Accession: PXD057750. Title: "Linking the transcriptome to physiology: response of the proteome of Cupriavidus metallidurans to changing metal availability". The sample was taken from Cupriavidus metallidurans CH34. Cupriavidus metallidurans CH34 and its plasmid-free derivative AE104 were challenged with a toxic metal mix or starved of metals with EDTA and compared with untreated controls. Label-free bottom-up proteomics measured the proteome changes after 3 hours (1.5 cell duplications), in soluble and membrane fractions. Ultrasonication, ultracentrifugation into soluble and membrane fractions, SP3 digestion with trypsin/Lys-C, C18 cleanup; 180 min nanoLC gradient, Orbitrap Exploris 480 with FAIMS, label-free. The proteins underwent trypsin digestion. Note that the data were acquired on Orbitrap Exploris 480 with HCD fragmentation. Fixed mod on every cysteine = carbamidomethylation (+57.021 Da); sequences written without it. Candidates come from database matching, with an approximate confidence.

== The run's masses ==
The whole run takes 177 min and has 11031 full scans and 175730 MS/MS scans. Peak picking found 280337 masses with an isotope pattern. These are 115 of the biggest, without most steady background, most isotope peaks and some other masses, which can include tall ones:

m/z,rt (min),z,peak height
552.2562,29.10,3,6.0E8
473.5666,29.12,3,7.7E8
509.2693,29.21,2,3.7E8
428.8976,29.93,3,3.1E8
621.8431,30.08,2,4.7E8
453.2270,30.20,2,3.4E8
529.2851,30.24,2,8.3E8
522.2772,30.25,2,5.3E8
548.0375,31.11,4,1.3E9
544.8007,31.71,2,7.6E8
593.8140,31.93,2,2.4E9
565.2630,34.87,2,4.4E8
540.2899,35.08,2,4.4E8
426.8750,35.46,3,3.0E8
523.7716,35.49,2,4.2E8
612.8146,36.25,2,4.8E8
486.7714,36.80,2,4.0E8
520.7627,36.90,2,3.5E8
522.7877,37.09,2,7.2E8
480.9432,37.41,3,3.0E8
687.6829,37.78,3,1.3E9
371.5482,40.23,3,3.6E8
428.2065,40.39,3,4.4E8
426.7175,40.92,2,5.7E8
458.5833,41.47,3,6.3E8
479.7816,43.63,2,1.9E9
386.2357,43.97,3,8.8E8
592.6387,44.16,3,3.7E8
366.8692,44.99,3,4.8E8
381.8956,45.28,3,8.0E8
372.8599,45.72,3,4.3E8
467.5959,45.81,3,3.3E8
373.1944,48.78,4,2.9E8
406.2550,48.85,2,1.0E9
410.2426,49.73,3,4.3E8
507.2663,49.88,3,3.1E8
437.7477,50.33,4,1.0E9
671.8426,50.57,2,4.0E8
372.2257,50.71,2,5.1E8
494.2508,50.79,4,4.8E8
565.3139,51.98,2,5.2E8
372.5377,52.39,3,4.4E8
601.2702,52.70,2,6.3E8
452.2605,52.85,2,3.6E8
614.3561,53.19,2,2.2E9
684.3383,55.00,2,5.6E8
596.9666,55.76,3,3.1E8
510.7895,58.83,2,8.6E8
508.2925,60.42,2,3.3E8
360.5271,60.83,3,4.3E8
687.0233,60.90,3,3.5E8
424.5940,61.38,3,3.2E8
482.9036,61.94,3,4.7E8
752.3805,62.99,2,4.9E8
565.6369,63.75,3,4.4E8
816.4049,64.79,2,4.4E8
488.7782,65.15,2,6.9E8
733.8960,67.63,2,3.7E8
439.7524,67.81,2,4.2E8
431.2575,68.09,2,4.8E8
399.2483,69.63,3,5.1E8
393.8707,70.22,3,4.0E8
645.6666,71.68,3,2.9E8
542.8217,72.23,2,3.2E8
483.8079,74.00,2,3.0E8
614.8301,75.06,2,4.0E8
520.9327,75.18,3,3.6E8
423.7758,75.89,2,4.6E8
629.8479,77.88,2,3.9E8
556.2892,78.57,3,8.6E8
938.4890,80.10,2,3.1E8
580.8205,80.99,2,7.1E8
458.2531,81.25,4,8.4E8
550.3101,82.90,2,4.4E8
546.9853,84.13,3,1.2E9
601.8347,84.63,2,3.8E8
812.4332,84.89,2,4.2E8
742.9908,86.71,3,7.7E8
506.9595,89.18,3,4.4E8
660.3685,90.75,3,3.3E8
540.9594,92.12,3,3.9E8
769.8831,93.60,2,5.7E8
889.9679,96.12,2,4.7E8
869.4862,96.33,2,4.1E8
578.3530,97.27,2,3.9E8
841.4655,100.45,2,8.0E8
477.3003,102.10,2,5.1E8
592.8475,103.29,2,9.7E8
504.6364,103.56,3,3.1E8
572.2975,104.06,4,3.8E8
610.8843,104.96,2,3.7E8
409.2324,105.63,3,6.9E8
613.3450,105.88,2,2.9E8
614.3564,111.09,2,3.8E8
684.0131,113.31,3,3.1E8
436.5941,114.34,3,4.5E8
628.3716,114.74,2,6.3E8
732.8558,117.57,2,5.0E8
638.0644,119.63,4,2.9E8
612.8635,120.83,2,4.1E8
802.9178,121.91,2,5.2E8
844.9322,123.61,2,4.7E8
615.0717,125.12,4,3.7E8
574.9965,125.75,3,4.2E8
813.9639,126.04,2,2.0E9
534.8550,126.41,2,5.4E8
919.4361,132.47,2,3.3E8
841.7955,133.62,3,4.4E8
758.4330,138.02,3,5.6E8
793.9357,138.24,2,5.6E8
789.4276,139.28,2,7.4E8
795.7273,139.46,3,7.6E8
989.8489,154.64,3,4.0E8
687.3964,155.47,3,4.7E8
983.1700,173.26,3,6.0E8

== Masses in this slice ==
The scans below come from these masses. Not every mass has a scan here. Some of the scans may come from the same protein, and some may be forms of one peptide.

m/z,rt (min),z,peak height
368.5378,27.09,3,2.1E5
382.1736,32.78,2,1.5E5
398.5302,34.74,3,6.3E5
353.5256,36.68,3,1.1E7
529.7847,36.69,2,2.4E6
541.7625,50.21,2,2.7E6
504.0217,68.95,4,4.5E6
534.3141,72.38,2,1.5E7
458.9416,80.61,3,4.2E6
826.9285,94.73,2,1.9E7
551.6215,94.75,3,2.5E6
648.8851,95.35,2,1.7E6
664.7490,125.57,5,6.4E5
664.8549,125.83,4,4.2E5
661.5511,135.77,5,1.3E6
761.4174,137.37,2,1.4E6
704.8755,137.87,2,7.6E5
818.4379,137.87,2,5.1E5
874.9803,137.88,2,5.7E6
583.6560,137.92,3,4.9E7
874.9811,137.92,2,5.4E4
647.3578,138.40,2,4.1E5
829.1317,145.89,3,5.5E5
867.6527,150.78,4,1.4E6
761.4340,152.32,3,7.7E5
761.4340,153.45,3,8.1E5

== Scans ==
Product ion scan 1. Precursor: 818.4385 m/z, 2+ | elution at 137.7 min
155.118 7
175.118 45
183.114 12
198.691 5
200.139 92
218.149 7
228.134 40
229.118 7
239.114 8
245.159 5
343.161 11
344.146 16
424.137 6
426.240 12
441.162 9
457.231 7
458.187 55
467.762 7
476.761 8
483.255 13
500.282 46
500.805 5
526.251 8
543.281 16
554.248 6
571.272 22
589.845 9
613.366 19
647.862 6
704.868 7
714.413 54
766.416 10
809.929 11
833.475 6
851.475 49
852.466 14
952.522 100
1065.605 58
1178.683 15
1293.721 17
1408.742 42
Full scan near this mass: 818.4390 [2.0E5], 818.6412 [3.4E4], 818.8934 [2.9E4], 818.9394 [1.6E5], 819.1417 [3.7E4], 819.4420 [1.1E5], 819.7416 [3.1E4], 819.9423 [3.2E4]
Plausible peptides: {"NIDDLITHTLPLDR": "99%"}
From: S-(hydroxymethyl)glutathione dehydrogenase (frmA, Q1LDY0)
Peak identities: 175.118 y1 | 200.139 a2 | 228.134 b2 | 229.118 int(ID) | 239.114 int(TH) | 343.161 b3 | 344.146 int(IDD) | 426.240 y7^2 | 441.162 b4-NH3 | 457.231 int(IDDL) | 458.187 b4 | 467.762 y8-H2O^2 | 476.761 y8^2 | 483.255 y4-NH3 | 500.282 y4 | 554.248 b5-NH3 | 571.272 b5 | 589.845 y10^2 | 613.366 y5 | 704.868 y12^2 | 714.413 y6 | 809.929 p-NH3^2 | 851.475 y7 | 952.522 y8 | 1065.605 y9 | 1178.683 y10 | 1293.721 y11 | 1408.742 y12

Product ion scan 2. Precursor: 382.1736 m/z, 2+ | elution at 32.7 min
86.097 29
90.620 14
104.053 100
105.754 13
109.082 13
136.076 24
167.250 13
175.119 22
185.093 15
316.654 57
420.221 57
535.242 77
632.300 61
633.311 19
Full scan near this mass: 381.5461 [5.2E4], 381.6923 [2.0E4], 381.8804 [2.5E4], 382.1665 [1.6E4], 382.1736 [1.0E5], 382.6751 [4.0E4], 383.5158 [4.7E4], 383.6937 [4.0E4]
Plausible peptides: {"MPDGTSR": "99%"}
From: S-(hydroxymethyl)glutathione dehydrogenase (frmA, Q1LDY0)
Peak identities: 104.053 imm M | 175.119 y1 | 316.654 y6^2 | 420.221 y4 | 535.242 y5 | 632.300 y6

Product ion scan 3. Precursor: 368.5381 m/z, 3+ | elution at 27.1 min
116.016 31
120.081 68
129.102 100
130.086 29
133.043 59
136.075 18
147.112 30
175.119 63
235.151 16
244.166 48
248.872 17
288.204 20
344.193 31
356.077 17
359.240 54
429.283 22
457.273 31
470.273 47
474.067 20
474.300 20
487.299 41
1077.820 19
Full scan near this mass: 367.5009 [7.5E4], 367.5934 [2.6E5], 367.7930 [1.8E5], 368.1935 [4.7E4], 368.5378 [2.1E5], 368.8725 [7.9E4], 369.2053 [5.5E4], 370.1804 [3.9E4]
Plausible peptides: {"KTNLCQAIR": "99%"}
From: S-(hydroxymethyl)glutathione dehydrogenase (frmA, Q1LDY0)
Peak identities: 133.043 imm C(cam) | 175.119 y1 | 288.204 y2 | 344.193 b3 | 359.240 y3 | 429.283 a4 | 457.273 b4 | 470.273 y4-NH3 | 487.299 y4

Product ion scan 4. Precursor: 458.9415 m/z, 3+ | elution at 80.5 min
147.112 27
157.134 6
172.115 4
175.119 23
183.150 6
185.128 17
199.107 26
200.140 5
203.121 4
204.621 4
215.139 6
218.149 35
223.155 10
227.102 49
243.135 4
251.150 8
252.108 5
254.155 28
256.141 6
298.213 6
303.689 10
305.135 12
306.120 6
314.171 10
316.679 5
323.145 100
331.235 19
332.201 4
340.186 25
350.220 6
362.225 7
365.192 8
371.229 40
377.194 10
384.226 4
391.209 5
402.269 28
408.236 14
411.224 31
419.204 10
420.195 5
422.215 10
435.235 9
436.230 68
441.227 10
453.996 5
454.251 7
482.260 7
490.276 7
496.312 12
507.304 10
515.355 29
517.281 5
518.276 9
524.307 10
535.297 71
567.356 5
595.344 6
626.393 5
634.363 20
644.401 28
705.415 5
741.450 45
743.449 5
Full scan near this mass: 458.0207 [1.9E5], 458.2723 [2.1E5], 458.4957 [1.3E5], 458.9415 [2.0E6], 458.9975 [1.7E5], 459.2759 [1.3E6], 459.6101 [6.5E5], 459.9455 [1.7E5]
Plausible peptides: {"ANHIVVPEIALAK": "99%"}
From: S-(hydroxymethyl)glutathione dehydrogenase (frmA, Q1LDY0)
Peak identities: 147.112 y1 | 157.134 int(IA-CO) | 185.128 int(IA) | 199.107 int(PE-CO) | 200.140 y2-H2O | 215.139 int(EI-CO) | 218.149 y2 | 223.155 int(HI-CO) | 227.102 int(PE) | 243.135 int(EI) | 251.150 int(HI) | 252.108 int(NH) | 298.213 int(IAL) | 305.135 b3-H2O | 306.120 b3-NH3 | 314.171 int(EIA) | 323.145 b3 | 331.235 y3 | 340.186 int(PEI) | 350.220 int(HIV) | 362.225 y7-H2O^2 | 365.192 int(NHI) | 371.229 y7^2 | 402.269 y4 | 408.236 a4 | 411.224 int(PEIA) | 419.204 b4-NH3 | 436.230 b4 | 507.304 a5 | 515.355 y5 | 518.276 b5-NH3 | 524.307 int(PEIAL) | 535.297 b5 | 595.344 int(PEIALA) | 626.393 y6-H2O | 634.363 b6 | 644.401 y6 | 741.450 y7

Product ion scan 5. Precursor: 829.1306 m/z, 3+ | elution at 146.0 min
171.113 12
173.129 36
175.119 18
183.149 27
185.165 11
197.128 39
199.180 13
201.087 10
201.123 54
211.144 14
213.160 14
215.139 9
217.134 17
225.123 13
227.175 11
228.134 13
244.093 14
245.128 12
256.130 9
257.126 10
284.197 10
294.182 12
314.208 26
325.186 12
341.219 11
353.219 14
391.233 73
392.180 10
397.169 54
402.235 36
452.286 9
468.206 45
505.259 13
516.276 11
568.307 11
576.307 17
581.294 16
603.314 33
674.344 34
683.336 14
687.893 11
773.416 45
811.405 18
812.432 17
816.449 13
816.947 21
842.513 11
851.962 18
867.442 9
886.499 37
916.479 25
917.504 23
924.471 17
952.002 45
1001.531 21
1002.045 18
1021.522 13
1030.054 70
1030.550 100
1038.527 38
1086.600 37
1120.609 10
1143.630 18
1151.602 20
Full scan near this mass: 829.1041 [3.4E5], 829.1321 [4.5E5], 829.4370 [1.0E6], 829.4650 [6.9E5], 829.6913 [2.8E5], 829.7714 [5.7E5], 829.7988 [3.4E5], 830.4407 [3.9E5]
Plausible peptides: {"SIIIGVAEAGAEISTRPFQLVTGR": "90%"}
From: S-(hydroxymethyl)glutathione dehydrogenase (frmA, Q1LDY0)
Peak identities: 173.129 a2 | 175.119 y1 | 201.123 b2 | 228.134 int(GVA) | 284.197 int(IIG) | 314.208 b3 | 341.219 int(QLV) | 687.893 y12^2 | 816.449 y15^2 | 816.947 y15^2 M+1 | 851.962 y16^2 | 916.479 y17^2 | 917.504 y8 | 952.002 y18^2 | 1001.531 y19^2 | 1021.522 y20-NH3^2 | 1030.054 y20^2 | 1030.550 y20^2 M+1 | 1086.600 y21^2

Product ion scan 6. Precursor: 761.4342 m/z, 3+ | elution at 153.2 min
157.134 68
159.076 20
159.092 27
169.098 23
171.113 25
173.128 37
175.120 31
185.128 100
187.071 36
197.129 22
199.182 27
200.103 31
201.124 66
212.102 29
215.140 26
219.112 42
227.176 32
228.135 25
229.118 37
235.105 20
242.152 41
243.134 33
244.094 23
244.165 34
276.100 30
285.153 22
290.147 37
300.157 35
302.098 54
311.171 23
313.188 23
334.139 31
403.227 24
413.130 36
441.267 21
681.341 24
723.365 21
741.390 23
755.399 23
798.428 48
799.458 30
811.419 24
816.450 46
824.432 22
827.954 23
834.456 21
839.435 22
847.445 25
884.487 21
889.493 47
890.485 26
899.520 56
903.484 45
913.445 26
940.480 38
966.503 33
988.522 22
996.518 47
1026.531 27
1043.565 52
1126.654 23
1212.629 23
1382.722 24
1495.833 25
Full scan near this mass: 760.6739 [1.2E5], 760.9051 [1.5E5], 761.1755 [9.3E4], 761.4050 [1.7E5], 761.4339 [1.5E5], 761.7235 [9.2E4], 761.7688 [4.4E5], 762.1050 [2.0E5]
Plausible peptides: {"VEAGANVVVFGLGGIGLNVIQGAK": "90%"}
From: S-(hydroxymethyl)glutathione dehydrogenase (frmA, Q1LDY0)
Peak identities: 201.124 a2 | 229.118 b2 | 300.157 b3 | 403.227 y4 | 723.365 b8-NH3 | 899.520 y9 | 1026.531 b11-NH3 | 1043.565 b11 | 1126.654 y12

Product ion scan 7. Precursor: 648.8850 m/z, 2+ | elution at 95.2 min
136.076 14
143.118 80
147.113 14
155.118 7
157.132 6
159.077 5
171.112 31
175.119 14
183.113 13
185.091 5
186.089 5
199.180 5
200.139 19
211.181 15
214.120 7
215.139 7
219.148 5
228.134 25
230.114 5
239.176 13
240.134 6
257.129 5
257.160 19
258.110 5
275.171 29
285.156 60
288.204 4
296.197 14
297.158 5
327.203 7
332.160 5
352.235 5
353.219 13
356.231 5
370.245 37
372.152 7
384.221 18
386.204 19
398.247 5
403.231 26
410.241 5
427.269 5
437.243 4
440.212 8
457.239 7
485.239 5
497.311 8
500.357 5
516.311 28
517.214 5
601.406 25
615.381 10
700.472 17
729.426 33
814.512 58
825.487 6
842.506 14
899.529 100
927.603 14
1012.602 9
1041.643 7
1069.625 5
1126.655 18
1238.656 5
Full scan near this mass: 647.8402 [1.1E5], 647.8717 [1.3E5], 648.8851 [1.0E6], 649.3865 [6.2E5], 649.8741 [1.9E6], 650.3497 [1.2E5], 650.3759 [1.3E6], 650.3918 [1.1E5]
Relative to scan 6, this peptide measures about 985.53 Da lighter. Recurring here: scan 6's y4, y9 and y12.
Plausible peptides: {"GLGGIGLNVIQGAK": "99%"}
From: S-(hydroxymethyl)glutathione dehydrogenase (frmA, Q1LDY0)
Peak identities: 143.118 a2 | 147.113 y1 | 171.112 b2 | 186.089 int(QG) | 200.139 a3 | 214.120 int(NV) | 228.134 b3 | 257.160 y3-H2O | 275.171 y3 | 285.156 b4 | 327.203 int(LNV) | 384.221 int(GLNV) | 386.204 y4-NH3 | 403.231 y4 | 437.243 b6-H2O | 516.311 y5 | 615.381 y6 | 729.426 y7 | 825.487 y8-NH3 | 842.506 y8 | 899.529 y9 | 1012.602 y10 | 1069.625 y11 | 1126.655 y12

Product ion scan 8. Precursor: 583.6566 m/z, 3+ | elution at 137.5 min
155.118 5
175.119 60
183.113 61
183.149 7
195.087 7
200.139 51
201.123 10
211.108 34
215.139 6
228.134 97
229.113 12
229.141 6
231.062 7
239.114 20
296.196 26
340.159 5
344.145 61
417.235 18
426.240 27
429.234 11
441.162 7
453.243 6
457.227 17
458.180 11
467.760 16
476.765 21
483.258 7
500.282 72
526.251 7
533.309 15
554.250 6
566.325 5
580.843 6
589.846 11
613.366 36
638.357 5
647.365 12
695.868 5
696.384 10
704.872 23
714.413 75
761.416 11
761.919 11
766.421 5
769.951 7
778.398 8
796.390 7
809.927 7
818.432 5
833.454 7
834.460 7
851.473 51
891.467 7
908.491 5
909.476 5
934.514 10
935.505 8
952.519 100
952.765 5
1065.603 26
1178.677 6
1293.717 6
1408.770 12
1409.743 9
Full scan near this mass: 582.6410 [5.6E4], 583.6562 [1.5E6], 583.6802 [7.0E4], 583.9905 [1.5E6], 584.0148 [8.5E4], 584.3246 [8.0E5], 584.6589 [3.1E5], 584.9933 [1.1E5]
Compared with scan 1, this peptide measures about 113.09 Da heavier. Shared peaks include scan 1's y7^2, y8, y8^2, y9, y10, y10^2, y11 and y12^2.
Plausible peptides: {"LNIDDLITHTLPLDR": "99%"}
From: S-(hydroxymethyl)glutathione dehydrogenase (frmA, Q1LDY0)
Peak identities: 175.119 y1 | 200.139 a2 | 211.108 b2-NH3 | 215.139 int(IT) | 228.134 b2 | 231.062 int(DD) | 239.114 int(TH) | 340.159 int(THT) | 344.145 int(IDD) | 417.235 y7-H2O^2 | 426.240 y7^2 | 453.243 int(ITHT) | 457.227 int(IDDL) | 467.760 y8-H2O^2 | 476.765 y8^2 | 483.258 y4-NH3 | 500.282 y4 | 533.309 y9^2 | 554.250 b5-NH3 | 580.843 y10-H2O^2 | 589.846 y10^2 | 613.366 y5 | 638.357 y11-H2O^2 | 647.365 y11^2 | 695.868 y12-H2O^2 | 704.872 y12^2 | 714.413 y6 | 761.416 y13^2 | 761.919 y13^2 M+1 | 809.927 y14-NH3^2 | 818.432 y14^2 | 833.454 y7-H2O | 851.473 y7 | 934.514 y8-H2O | 952.519 y8 | 1065.603 y9 | 1178.677 y10 | 1293.717 y11

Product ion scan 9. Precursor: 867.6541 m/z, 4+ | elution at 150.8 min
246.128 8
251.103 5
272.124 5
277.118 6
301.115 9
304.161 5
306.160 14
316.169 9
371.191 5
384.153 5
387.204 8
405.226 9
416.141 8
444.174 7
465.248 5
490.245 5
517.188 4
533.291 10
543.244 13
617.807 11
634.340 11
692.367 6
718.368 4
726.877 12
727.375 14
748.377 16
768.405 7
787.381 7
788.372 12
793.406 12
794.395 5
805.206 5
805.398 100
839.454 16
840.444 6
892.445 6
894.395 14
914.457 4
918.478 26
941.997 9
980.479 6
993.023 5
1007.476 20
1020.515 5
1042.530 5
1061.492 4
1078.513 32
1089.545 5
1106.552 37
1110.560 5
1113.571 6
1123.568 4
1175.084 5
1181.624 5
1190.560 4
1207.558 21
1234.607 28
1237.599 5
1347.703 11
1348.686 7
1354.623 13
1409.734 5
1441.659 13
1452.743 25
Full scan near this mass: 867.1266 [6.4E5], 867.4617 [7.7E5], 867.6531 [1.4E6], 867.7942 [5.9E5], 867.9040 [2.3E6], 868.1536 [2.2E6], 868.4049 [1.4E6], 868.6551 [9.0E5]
Plausible peptides: {"DVDNVVDHIVQLTDGGADYSFECIGNTQVMR": "99%"}
From: S-(hydroxymethyl)glutathione dehydrogenase (frmA, Q1LDY0)
Peak identities: 251.103 int(YS) | 277.118 int(FE) | 301.115 int(DGGA) | 306.160 y2 | 405.226 y3 | 444.174 b4 | 465.248 int(VDHI) | 533.291 y4 | 543.244 b5 | 617.807 b11^2 | 634.340 y5 | 748.377 y6 | 787.381 y7-H2O | 788.372 y7-NH3 | 805.398 y7 | 894.395 b8 | 918.478 y8 | 1007.476 b9 | 1061.492 y9-NH3 | 1078.513 y9 | 1106.552 b10 | 1207.558 y10 | 1234.607 b11 | 1347.703 b12 | 1354.623 y11 | 1441.659 y12

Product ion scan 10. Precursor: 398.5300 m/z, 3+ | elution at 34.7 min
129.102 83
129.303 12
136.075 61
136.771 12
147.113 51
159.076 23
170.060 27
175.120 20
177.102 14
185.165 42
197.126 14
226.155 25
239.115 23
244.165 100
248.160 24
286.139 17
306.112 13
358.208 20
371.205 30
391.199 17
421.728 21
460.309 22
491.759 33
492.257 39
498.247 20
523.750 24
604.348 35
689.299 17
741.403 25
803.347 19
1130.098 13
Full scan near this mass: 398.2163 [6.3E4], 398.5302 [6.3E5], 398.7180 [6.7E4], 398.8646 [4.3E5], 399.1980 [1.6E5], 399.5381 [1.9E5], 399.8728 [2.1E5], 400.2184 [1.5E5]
Plausible peptides: {"FGM(+15.99)THFVNPK": "99%"}
From: S-(hydroxymethyl)glutathione dehydrogenase (frmA, Q1LDY0)
Peak identities: 129.102 y1-H2O | 147.113 y1 | 177.102 a2 | 226.155 y2-H2O | 244.165 y2 | 306.112 int(GM(+15.99)T) | 358.208 y3 | 371.205 y6^2 | 421.728 y7^2 | 498.247 int(HFVN) | 604.348 y5 | 741.403 y6

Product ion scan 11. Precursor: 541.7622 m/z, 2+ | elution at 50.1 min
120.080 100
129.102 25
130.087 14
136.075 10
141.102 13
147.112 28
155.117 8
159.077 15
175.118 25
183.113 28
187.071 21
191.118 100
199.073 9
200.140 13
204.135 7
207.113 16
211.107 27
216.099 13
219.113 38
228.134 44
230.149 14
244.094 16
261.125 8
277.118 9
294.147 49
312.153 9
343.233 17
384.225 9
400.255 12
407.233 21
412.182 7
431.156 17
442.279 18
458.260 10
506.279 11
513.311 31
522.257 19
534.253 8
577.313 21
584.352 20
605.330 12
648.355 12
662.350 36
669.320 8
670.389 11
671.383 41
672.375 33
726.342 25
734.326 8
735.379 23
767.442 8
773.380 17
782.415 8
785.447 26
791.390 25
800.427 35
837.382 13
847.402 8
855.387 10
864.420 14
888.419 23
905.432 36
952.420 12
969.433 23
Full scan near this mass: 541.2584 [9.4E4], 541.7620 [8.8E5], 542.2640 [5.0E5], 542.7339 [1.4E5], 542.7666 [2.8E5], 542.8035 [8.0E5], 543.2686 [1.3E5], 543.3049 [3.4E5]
Plausible peptides: {"INEGFDLM(+15.99)K": "99%"}
From: S-(hydroxymethyl)glutathione dehydrogenase (frmA, Q1LDY0)
Peak identities: 120.080 imm F | 129.102 y1-H2O | 130.087 y1-NH3 | 147.112 y1 | 200.140 a2 | 211.107 b2-NH3 | 228.134 b2 | 230.149 y2-CH4SO | 277.118 y2-NH3 | 294.147 y2 | 343.233 y3-CH4SO | 407.233 y3 | 458.260 y4-CH4SO | 522.257 y4 | 605.330 y5-CH4SO | 662.350 y6-CH4SO | 669.320 y5 | 726.342 y6 | 791.390 y7-CH4SO | 837.382 y7-H2O | 855.387 y7 | 905.432 y8-CH4SO | 952.420 y8-NH3 | 969.433 y8

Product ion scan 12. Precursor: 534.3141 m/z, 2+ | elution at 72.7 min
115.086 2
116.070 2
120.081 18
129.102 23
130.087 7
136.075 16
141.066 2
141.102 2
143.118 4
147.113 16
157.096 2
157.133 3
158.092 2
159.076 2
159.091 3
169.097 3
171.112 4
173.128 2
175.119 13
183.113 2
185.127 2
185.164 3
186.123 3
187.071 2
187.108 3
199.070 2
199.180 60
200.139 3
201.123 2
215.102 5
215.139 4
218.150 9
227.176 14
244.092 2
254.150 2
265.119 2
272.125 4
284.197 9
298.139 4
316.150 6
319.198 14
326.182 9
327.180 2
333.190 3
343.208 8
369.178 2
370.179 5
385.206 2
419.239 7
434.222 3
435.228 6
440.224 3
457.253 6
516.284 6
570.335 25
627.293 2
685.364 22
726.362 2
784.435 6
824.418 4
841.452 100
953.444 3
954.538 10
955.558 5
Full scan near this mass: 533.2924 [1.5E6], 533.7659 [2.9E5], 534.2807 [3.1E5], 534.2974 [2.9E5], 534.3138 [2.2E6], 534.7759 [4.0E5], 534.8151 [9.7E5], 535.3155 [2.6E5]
Plausible peptides: {"IIGVDLNPAR": "99%"}
From: S-(hydroxymethyl)glutathione dehydrogenase (frmA, Q1LDY0)
Peak identities: 129.102 int(GV-CO) | 141.102 int(PA-CO) | 143.118 int(IG-CO) | 157.096 int(GV) | 158.092 y1-NH3 | 169.097 int(PA) | 171.112 int(IG) | 175.119 y1 | 187.108 int(VD-CO) | 199.180 a2 | 215.102 int(VD) | 227.176 b2 | 272.125 int(GVD) | 284.197 b3 | 326.182 y3-NH3 | 343.208 y3 | 385.206 int(IGVD) | 440.224 y4-NH3 | 457.253 y4 | 570.335 y5 | 685.364 y6 | 784.435 y7 | 841.452 y8 | 954.538 y9

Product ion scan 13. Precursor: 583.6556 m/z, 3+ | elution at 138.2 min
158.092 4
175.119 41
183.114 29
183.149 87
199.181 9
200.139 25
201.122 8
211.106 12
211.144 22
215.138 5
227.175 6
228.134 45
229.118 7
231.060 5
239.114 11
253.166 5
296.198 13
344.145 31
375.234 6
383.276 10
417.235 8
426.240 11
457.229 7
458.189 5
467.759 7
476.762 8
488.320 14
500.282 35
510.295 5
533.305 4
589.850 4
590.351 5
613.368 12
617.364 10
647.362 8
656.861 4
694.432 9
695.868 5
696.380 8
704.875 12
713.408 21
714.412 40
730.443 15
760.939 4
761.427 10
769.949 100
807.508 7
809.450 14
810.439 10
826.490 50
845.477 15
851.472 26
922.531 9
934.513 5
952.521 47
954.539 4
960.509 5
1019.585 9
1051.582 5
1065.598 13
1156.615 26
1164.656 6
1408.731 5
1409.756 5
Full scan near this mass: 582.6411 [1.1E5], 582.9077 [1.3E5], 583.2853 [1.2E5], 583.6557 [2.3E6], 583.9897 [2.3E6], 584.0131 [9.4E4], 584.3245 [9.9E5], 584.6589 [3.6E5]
The same precursor as scan 8. The peaks in common include that scan's y7^2, y8, y8^2, y9, y9^2, y10^2, y11^2 and y12^2.
Plausible peptides: {"LNIDDLITHTLPLDR": "99%"}
From: S-(hydroxymethyl)glutathione dehydrogenase (frmA, Q1LDY0)
Peak identities: 158.092 y1-NH3 | 175.119 y1 | 200.139 a2 | 211.106 b2-NH3 | 228.134 b2 | 344.145 int(IDD) | 417.235 y7-H2O^2 | 426.240 y7^2 | 457.229 int(IDDL) | 458.189 int(NIDD) | 467.759 y8-H2O^2 | 476.762 y8^2 | 500.282 y4 | 533.305 y9^2 | 589.850 y10^2 | 590.351 y10^2 M+1 | 613.368 y5 | 647.362 y11^2 | 695.868 y12-H2O^2 | 704.875 y12^2 | 714.412 y6 | 851.472 y7 | 934.513 y8-H2O | 952.521 y8 | 1065.598 y9 | 1408.731 y12

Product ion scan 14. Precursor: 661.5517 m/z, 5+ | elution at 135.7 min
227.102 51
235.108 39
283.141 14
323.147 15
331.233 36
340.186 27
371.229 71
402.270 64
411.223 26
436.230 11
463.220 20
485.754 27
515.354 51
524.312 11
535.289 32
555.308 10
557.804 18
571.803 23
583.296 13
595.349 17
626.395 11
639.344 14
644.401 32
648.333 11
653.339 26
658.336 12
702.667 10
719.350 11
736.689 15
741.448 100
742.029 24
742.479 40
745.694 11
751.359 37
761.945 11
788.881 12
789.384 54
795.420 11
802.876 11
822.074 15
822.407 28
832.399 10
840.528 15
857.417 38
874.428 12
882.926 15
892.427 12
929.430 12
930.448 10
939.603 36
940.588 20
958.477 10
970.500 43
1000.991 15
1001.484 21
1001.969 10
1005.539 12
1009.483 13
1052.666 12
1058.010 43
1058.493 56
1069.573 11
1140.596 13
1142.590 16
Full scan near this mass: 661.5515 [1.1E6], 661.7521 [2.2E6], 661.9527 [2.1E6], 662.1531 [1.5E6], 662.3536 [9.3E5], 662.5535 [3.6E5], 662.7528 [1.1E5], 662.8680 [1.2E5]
Compared with scan 4, this peptide measures about 1928.92 Da heavier. Recurring here: scan 4's y3, y4, y5, y6, y7 and y7^2.
Plausible peptides: {"FSIDGKPIFHYMGTSTFANHIVVPEIALAK": "99%"}
From: S-(hydroxymethyl)glutathione dehydrogenase (frmA, Q1LDY0)
Peak identities: 227.102 int(PE) | 235.108 b2 | 323.147 int(ANH) | 331.233 y3 | 340.186 int(PEI) | 371.229 y7^2 | 402.270 y4 | 411.223 int(PEIA) | 436.230 int(ANHI) | 463.220 b4 | 515.354 y5 | 571.803 b10^2 | 626.395 y6-H2O | 644.401 y6 | 648.333 b6 | 653.339 b11^2 | 658.336 int(PIFHY) | 741.448 y7 | 751.359 b20^3 | 788.881 b14-H2O^2 | 789.384 b14-NH3^2 | 822.074 b22^3 | 822.407 b22^3 M+1 | 832.399 b15-H2O^2 | 840.528 y8 | 882.926 b16-H2O^2 | 930.448 b25^3 | 939.603 y9 | 1000.991 b18^2 | 1001.484 b18^2 M+1 | 1005.539 b9 | 1052.666 y10 | 1058.010 b19^2 | 1142.590 b10

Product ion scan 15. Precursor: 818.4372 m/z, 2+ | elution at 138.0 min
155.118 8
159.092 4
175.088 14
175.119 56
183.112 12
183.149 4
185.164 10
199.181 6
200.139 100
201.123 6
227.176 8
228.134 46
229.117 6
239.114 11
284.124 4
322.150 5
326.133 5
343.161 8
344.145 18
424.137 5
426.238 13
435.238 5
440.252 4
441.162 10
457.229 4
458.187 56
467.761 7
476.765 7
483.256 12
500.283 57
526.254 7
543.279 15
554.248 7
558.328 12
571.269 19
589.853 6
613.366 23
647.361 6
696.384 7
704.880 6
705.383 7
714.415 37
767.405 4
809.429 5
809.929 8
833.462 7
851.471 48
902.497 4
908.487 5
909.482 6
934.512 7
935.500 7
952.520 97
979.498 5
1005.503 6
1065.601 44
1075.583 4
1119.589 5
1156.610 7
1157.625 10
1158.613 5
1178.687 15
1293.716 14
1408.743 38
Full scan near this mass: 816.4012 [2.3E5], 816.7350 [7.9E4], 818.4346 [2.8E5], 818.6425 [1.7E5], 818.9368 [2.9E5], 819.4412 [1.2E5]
Same precursor as scan 1 and at about the same time. The peaks in common include that scan's y8, y8^2, y9, y10, y10^2, y11, y12 and y12^2.
Plausible peptides: {"NIDDLITHTLPLDR": "99%"}
From: S-(hydroxymethyl)glutathione dehydrogenase (frmA, Q1LDY0)
Peak identities: 175.119 y1 | 199.181 int(LI-CO) | 200.139 a2 | 201.123 int(ID-CO) | 227.176 int(LI) | 228.134 b2 | 229.117 int(ID) | 239.114 int(TH) | 326.133 b3-NH3 | 343.161 b3 | 344.145 int(IDD) | 426.238 y7^2 | 441.162 b4-NH3 | 457.229 int(IDDL) | 458.187 b4 | 467.761 y8-H2O^2 | 476.765 y8^2 | 483.256 y4-NH3 | 500.283 y4 | 543.279 a5 | 554.248 b5-NH3 | 571.269 b5 | 589.853 y10^2 | 613.366 y5 | 647.361 y11^2 | 704.880 y12^2 | 705.383 y12^2 M+1 | 714.415 y6 | 809.429 p-H2O^2 | 809.929 p-NH3^2 | 833.462 y7-H2O | 851.471 y7 | 934.512 y8-H2O | 935.500 y8-NH3 | 952.520 y8 | 1005.503 b9-H2O | 1065.601 y9 | 1178.687 y10 | 1293.716 y11 | 1408.743 y12

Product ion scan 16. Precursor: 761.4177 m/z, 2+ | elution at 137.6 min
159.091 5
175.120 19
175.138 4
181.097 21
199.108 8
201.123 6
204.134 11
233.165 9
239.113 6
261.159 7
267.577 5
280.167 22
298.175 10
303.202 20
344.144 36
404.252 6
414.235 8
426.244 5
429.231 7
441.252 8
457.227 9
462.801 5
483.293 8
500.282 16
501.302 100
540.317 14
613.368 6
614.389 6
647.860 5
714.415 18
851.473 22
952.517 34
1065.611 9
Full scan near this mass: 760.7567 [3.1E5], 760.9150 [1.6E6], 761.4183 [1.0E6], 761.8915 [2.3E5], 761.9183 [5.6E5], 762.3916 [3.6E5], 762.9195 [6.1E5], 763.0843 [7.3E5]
Against scan 15, this peptide measures about 114.04 Da lighter. Shared peaks include scan 15's y1, y4, y5, y6, y7, y7^2, y8 and y9. Moved by the same mass: scan 15's b4 to 344.144 (b3 here), b5 to 457.227 (b4 here).
Plausible peptides: {"IDDLITHTLPLDR": "99%"}
From: S-(hydroxymethyl)glutathione dehydrogenase (frmA, Q1LDY0)
Peak identities: 175.120 y1 | 201.123 a2 | 344.144 b3 | 426.244 y7^2 | 457.227 b4 | 500.282 y4 | 613.368 y5 | 714.415 y6 | 851.473 y7 | 952.517 y8 | 1065.611 y9

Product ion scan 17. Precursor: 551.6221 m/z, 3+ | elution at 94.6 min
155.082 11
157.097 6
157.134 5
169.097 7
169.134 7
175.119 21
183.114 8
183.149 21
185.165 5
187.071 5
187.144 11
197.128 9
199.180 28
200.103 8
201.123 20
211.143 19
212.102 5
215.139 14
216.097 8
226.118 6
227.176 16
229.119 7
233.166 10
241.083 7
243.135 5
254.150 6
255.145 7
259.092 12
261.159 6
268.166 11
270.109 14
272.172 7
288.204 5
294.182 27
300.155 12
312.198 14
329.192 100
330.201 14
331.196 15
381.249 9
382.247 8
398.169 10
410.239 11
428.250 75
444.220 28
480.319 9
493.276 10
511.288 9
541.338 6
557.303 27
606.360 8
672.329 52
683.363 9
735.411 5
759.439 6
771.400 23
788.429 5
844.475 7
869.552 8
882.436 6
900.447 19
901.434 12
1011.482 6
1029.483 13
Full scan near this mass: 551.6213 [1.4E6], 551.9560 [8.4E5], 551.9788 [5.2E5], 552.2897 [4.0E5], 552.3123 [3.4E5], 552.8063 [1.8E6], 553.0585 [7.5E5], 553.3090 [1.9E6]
Plausible peptides: {"AGAPLTIEEVDLDGPR": "99%"}
From: S-(hydroxymethyl)glutathione dehydrogenase (frmA, Q1LDY0)
Peak identities: 175.119 y1 | 200.103 b3 | 226.118 int(GAP) | 255.145 y2-NH3 | 270.109 int(DGP) | 272.172 y2 | 329.192 y3 | 382.247 a5 | 410.239 b5 | 444.220 y4 | 493.276 b6-H2O | 511.288 b6 | 557.303 y5 | 606.360 b7-H2O | 672.329 y6 | 683.363 int(PLTIEE) | 771.400 y7 | 882.436 y8-H2O | 900.447 y8 | 1011.482 y9-H2O | 1029.483 y9

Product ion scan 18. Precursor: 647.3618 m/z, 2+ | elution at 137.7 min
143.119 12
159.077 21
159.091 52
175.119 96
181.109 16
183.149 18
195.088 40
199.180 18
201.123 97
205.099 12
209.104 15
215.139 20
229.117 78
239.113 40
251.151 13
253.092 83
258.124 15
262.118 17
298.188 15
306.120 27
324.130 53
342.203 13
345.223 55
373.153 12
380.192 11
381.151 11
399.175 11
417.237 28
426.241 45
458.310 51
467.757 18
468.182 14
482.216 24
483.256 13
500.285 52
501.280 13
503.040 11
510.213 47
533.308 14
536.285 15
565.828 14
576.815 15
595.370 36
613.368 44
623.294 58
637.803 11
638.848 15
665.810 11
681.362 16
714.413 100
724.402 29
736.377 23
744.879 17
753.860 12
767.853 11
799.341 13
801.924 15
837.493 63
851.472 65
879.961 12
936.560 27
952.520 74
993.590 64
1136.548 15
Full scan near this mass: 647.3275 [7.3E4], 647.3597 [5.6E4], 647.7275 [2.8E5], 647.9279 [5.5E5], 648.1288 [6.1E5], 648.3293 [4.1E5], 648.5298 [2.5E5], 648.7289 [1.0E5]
Relative to scan 16, this peptide measures about 228.11 Da lighter. The peaks in common include scan 16's y1, y4, y5, y6, y7, y7^2 and y8. Shifted by that mass: scan 16's b4 to 229.117 (b2 here).
Plausible peptides: {"DLITHTLPLDR": "99%"}
From: S-(hydroxymethyl)glutathione dehydrogenase (frmA, Q1LDY0)
Peak identities: 175.119 y1 | 201.123 a2 | 229.117 b2 | 342.203 b3 | 417.237 y7-H2O^2 | 426.241 y7^2 | 467.757 y8-H2O^2 | 483.256 y4-NH3 | 500.285 y4 | 533.308 y9^2 | 613.368 y5 | 638.848 p-NH3^2 | 681.362 b6 | 714.413 y6 | 851.472 y7 | 952.520 y8

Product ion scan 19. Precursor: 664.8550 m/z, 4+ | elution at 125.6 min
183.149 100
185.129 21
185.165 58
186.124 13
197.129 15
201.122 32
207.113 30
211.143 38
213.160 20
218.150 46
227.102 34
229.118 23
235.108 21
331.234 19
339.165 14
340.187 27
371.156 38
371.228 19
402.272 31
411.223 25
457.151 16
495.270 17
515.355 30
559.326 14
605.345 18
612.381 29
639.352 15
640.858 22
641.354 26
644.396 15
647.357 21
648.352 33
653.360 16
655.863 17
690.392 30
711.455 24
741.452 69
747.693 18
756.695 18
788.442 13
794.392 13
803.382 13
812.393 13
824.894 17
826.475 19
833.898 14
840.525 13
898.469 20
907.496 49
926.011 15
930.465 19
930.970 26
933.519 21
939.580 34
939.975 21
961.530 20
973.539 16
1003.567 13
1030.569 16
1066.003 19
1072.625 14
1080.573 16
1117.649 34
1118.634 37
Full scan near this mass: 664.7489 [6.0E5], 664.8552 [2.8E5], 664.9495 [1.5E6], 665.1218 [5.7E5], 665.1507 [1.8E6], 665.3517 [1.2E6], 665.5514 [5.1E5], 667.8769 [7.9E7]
Compared with scan 14, this peptide measures about 647.33 Da lighter. The peaks in common include scan 14's y3, y4, y5, y6, y7, y7^2 and y8. Moved by the same mass: that scan's b10 to 495.270 (b4 here).
Plausible peptides: {"PIFHYMGTSTFANHIVVPEIALAK": "90%"}
From: S-(hydroxymethyl)glutathione dehydrogenase (frmA, Q1LDY0)
Peak identities: 183.149 a2 | 201.122 y2-NH3 | 211.143 b2 | 218.150 y2 | 331.234 y3 | 340.187 int(PEI) | 371.228 y7^2 | 402.272 y4 | 411.223 int(PEIA) | 495.270 b4 | 515.355 y5 | 644.396 y6 | 741.452 y7 | 840.525 y8 | 926.011 y18-NH3^2 | 939.580 y9

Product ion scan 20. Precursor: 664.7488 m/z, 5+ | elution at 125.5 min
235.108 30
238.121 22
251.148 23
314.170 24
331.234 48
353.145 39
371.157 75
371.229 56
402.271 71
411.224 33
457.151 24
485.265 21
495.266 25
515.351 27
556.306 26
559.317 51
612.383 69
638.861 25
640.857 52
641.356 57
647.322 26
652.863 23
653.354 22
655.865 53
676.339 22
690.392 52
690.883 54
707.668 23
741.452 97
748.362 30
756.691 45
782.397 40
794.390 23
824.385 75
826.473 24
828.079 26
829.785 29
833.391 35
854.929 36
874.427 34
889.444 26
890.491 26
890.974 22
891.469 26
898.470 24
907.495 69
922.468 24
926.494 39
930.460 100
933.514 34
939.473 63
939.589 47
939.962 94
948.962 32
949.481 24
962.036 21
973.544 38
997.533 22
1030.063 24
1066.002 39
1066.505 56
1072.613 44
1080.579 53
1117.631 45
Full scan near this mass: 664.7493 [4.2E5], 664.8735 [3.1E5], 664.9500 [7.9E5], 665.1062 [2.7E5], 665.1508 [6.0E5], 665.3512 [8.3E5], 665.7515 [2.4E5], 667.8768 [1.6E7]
Relative to scan 14, this peptide measures about 15.99 Da heavier. Recurring here: that scan's b2, y3, y4, y5, y7, y7^2 and y9. Moved by the same mass, divided by the ion's charge: that scan's b19^2 to 1066.002, b20^3 to 756.691.
Plausible peptides: {"FSIDGKPIFHYM(+15.99)GTSTFANHIVVPEIALAK": "90%"}
From: S-(hydroxymethyl)glutathione dehydrogenase (frmA, Q1LDY0)
Peak identities: 235.108 b2 | 314.170 int(EIA) | 331.234 y3 | 371.229 y7^2 | 402.271 y4 | 411.224 int(PEIA) | 515.351 y5 | 741.452 y7 | 756.691 b20^3 | 794.390 b21^3 | 891.469 y24^3 | 939.589 y9 | 1066.002 b19^2 | 1066.505 b19^2 M+1

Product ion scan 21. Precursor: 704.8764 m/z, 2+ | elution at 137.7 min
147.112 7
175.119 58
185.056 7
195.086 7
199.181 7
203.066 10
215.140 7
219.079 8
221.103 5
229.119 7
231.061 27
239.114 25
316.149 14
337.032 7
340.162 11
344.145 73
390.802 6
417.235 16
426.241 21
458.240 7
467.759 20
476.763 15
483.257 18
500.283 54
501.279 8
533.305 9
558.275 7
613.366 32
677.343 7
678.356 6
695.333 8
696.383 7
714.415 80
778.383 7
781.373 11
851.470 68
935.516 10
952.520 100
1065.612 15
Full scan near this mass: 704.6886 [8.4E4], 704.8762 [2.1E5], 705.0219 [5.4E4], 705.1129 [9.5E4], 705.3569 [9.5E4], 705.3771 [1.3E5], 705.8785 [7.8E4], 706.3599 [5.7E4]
Relative to scan 16, this peptide measures about 113.08 Da lighter. The peaks in common include scan 16's y1, y4, y5, y6, y7, y7^2, y8 and y9. Shifted by that mass: that scan's b3 to 231.061 (b2 here), b4 to 344.145 (b3 here).
Plausible peptides: {"DDLITHTLPLDR": "99%"}
From: S-(hydroxymethyl)glutathione dehydrogenase (frmA, Q1LDY0)
Peak identities: 175.119 y1 | 203.066 a2 | 215.140 int(IT) | 221.103 int(TH-H2O) | 229.119 int(DL) | 231.061 b2 | 239.114 int(TH) | 316.149 a3 | 340.162 int(THT) | 344.145 b3 | 417.235 y7-H2O^2 | 426.241 y7^2 | 467.759 y8-H2O^2 | 476.763 y8^2 | 483.257 y4-NH3 | 500.283 y4 | 533.305 y9^2 | 558.275 b5 | 613.366 y5 | 695.333 b6 | 714.415 y6 | 851.470 y7 | 952.520 y8 | 1065.612 y9

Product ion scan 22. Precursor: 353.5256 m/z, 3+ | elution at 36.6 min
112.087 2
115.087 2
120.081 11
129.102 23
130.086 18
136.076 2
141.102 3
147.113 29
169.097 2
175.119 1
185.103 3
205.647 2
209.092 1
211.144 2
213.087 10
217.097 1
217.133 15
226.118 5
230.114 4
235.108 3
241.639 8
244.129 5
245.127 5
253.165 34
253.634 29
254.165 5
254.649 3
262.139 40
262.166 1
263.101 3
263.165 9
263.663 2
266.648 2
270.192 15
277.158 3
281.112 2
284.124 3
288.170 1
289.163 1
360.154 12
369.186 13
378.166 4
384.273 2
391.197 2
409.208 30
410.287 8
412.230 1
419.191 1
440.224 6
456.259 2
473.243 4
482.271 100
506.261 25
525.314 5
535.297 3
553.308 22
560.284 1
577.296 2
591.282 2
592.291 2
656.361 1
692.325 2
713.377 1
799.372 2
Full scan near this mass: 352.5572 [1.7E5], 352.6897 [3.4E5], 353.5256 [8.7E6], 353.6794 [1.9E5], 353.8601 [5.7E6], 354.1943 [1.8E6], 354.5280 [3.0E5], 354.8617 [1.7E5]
Plausible peptides: {"IRPDAPFDK": "99%"}
From: S-(hydroxymethyl)glutathione dehydrogenase (frmA, Q1LDY0)
Peak identities: 112.087 imm R-NH3 | 120.081 imm F | 129.102 y1-H2O | 130.086 y1-NH3 | 141.102 int(AP-CO) | 147.113 y1 | 169.097 int(AP) | 175.119 b3-H2O^2 | 213.087 int(PD) | 217.133 int(PF-CO) | 235.108 int(FD-CO) | 241.639 b4^2 | 244.129 y2-H2O | 245.127 int(PF) | 253.165 b2-NH3 | 253.634 y4^2 | 262.139 y2 | 263.101 int(FD) | 270.192 b2 | 277.158 b5^2 | 284.124 int(PDA) | 360.154 int(PFD) | 369.186 int(RPD) | 391.197 y3-H2O | 409.208 y3 | 440.224 int(RPDA) | 473.243 y8^2 | 482.271 b4 | 506.261 y4 | 525.314 a5 | 535.297 b5-H2O | 553.308 b5 | 577.296 y5 | 692.325 y6

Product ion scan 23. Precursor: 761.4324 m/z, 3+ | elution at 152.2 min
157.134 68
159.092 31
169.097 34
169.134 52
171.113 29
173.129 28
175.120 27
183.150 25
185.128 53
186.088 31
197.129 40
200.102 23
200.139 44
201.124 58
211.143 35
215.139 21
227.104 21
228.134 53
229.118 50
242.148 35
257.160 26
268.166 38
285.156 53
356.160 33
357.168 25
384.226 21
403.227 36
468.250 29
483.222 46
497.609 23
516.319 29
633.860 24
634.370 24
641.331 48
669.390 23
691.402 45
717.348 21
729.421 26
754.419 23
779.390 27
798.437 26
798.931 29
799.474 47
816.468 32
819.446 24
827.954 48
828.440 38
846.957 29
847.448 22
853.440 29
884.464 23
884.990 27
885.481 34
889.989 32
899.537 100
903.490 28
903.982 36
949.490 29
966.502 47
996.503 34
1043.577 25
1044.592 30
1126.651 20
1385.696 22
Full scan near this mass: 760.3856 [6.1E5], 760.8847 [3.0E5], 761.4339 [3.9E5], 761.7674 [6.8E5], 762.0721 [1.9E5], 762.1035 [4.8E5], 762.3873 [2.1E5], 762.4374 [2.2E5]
Same precursor as scan 6. Recurring here: scan 6's b2, y4, y9 and y12.
Plausible peptides: {"VEAGANVVVFGLGGIGLNVIQGAK": "90%"}
From: S-(hydroxymethyl)glutathione dehydrogenase (frmA, Q1LDY0)
Peak identities: 200.139 y2-H2O | 201.124 a2 | 229.118 b2 | 257.160 y3-H2O | 403.227 y4 | 516.319 y5 | 641.331 b7 | 729.421 y7 | 899.537 y9 | 1126.651 y12

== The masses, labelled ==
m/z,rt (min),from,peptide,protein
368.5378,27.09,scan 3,KTNLCQAIR,frmA
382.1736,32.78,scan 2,MPDGTSR,frmA
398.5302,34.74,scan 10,FGM(+15.99)THFVNPK,frmA
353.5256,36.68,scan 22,IRPDAPFDK,frmA
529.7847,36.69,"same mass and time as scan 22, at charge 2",IRPDAPFDK,frmA
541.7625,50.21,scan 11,INEGFDLM(+15.99)K,frmA
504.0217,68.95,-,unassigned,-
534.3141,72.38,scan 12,IIGVDLNPAR,frmA
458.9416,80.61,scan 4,ANHIVVPEIALAK,frmA
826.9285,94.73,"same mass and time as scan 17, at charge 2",AGAPLTIEEVDLDGPR,frmA
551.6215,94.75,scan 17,AGAPLTIEEVDLDGPR,frmA
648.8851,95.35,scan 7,GLGGIGLNVIQGAK,frmA
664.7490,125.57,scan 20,FSIDGKPIFHYM(+15.99)GTSTFANHIVVPEIALAK,frmA
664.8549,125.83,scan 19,PIFHYMGTSTFANHIVVPEIALAK,frmA
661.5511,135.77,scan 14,FSIDGKPIFHYMGTSTFANHIVVPEIALAK,frmA
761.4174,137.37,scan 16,IDDLITHTLPLDR,frmA
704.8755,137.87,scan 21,DDLITHTLPLDR,frmA
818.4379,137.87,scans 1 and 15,NIDDLITHTLPLDR,frmA
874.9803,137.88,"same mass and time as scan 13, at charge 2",LNIDDLITHTLPLDR,frmA
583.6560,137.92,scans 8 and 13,LNIDDLITHTLPLDR,frmA
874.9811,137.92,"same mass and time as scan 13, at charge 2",LNIDDLITHTLPLDR,frmA
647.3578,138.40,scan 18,DLITHTLPLDR,frmA
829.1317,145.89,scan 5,SIIIGVAEAGAEISTRPFQLVTGR,frmA
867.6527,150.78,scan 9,DVDNVVDHIVQLTDGGADYSFECIGNTQVMR,frmA
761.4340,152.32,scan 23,VEAGANVVVFGLGGIGLNVIQGAK,frmA
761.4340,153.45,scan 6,VEAGANVVVFGLGGIGLNVIQGAK,frmA

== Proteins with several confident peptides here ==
- Scans 1, 2, 3, 4, 5, 6, 7, 8, 9, 10, 11, 12, 13, 14, 15, 16, 17, 18, 19, 20, 21, 22 and 23: 19 peptides of S-(hydroxymethyl)glutathione dehydrogenase (frmA, Q1LDY0). These scans cover residues 11-26, 102-110, 118-163, 184-207, 214-223, 230-270, 283-306 and 334-357 of its 368 residues.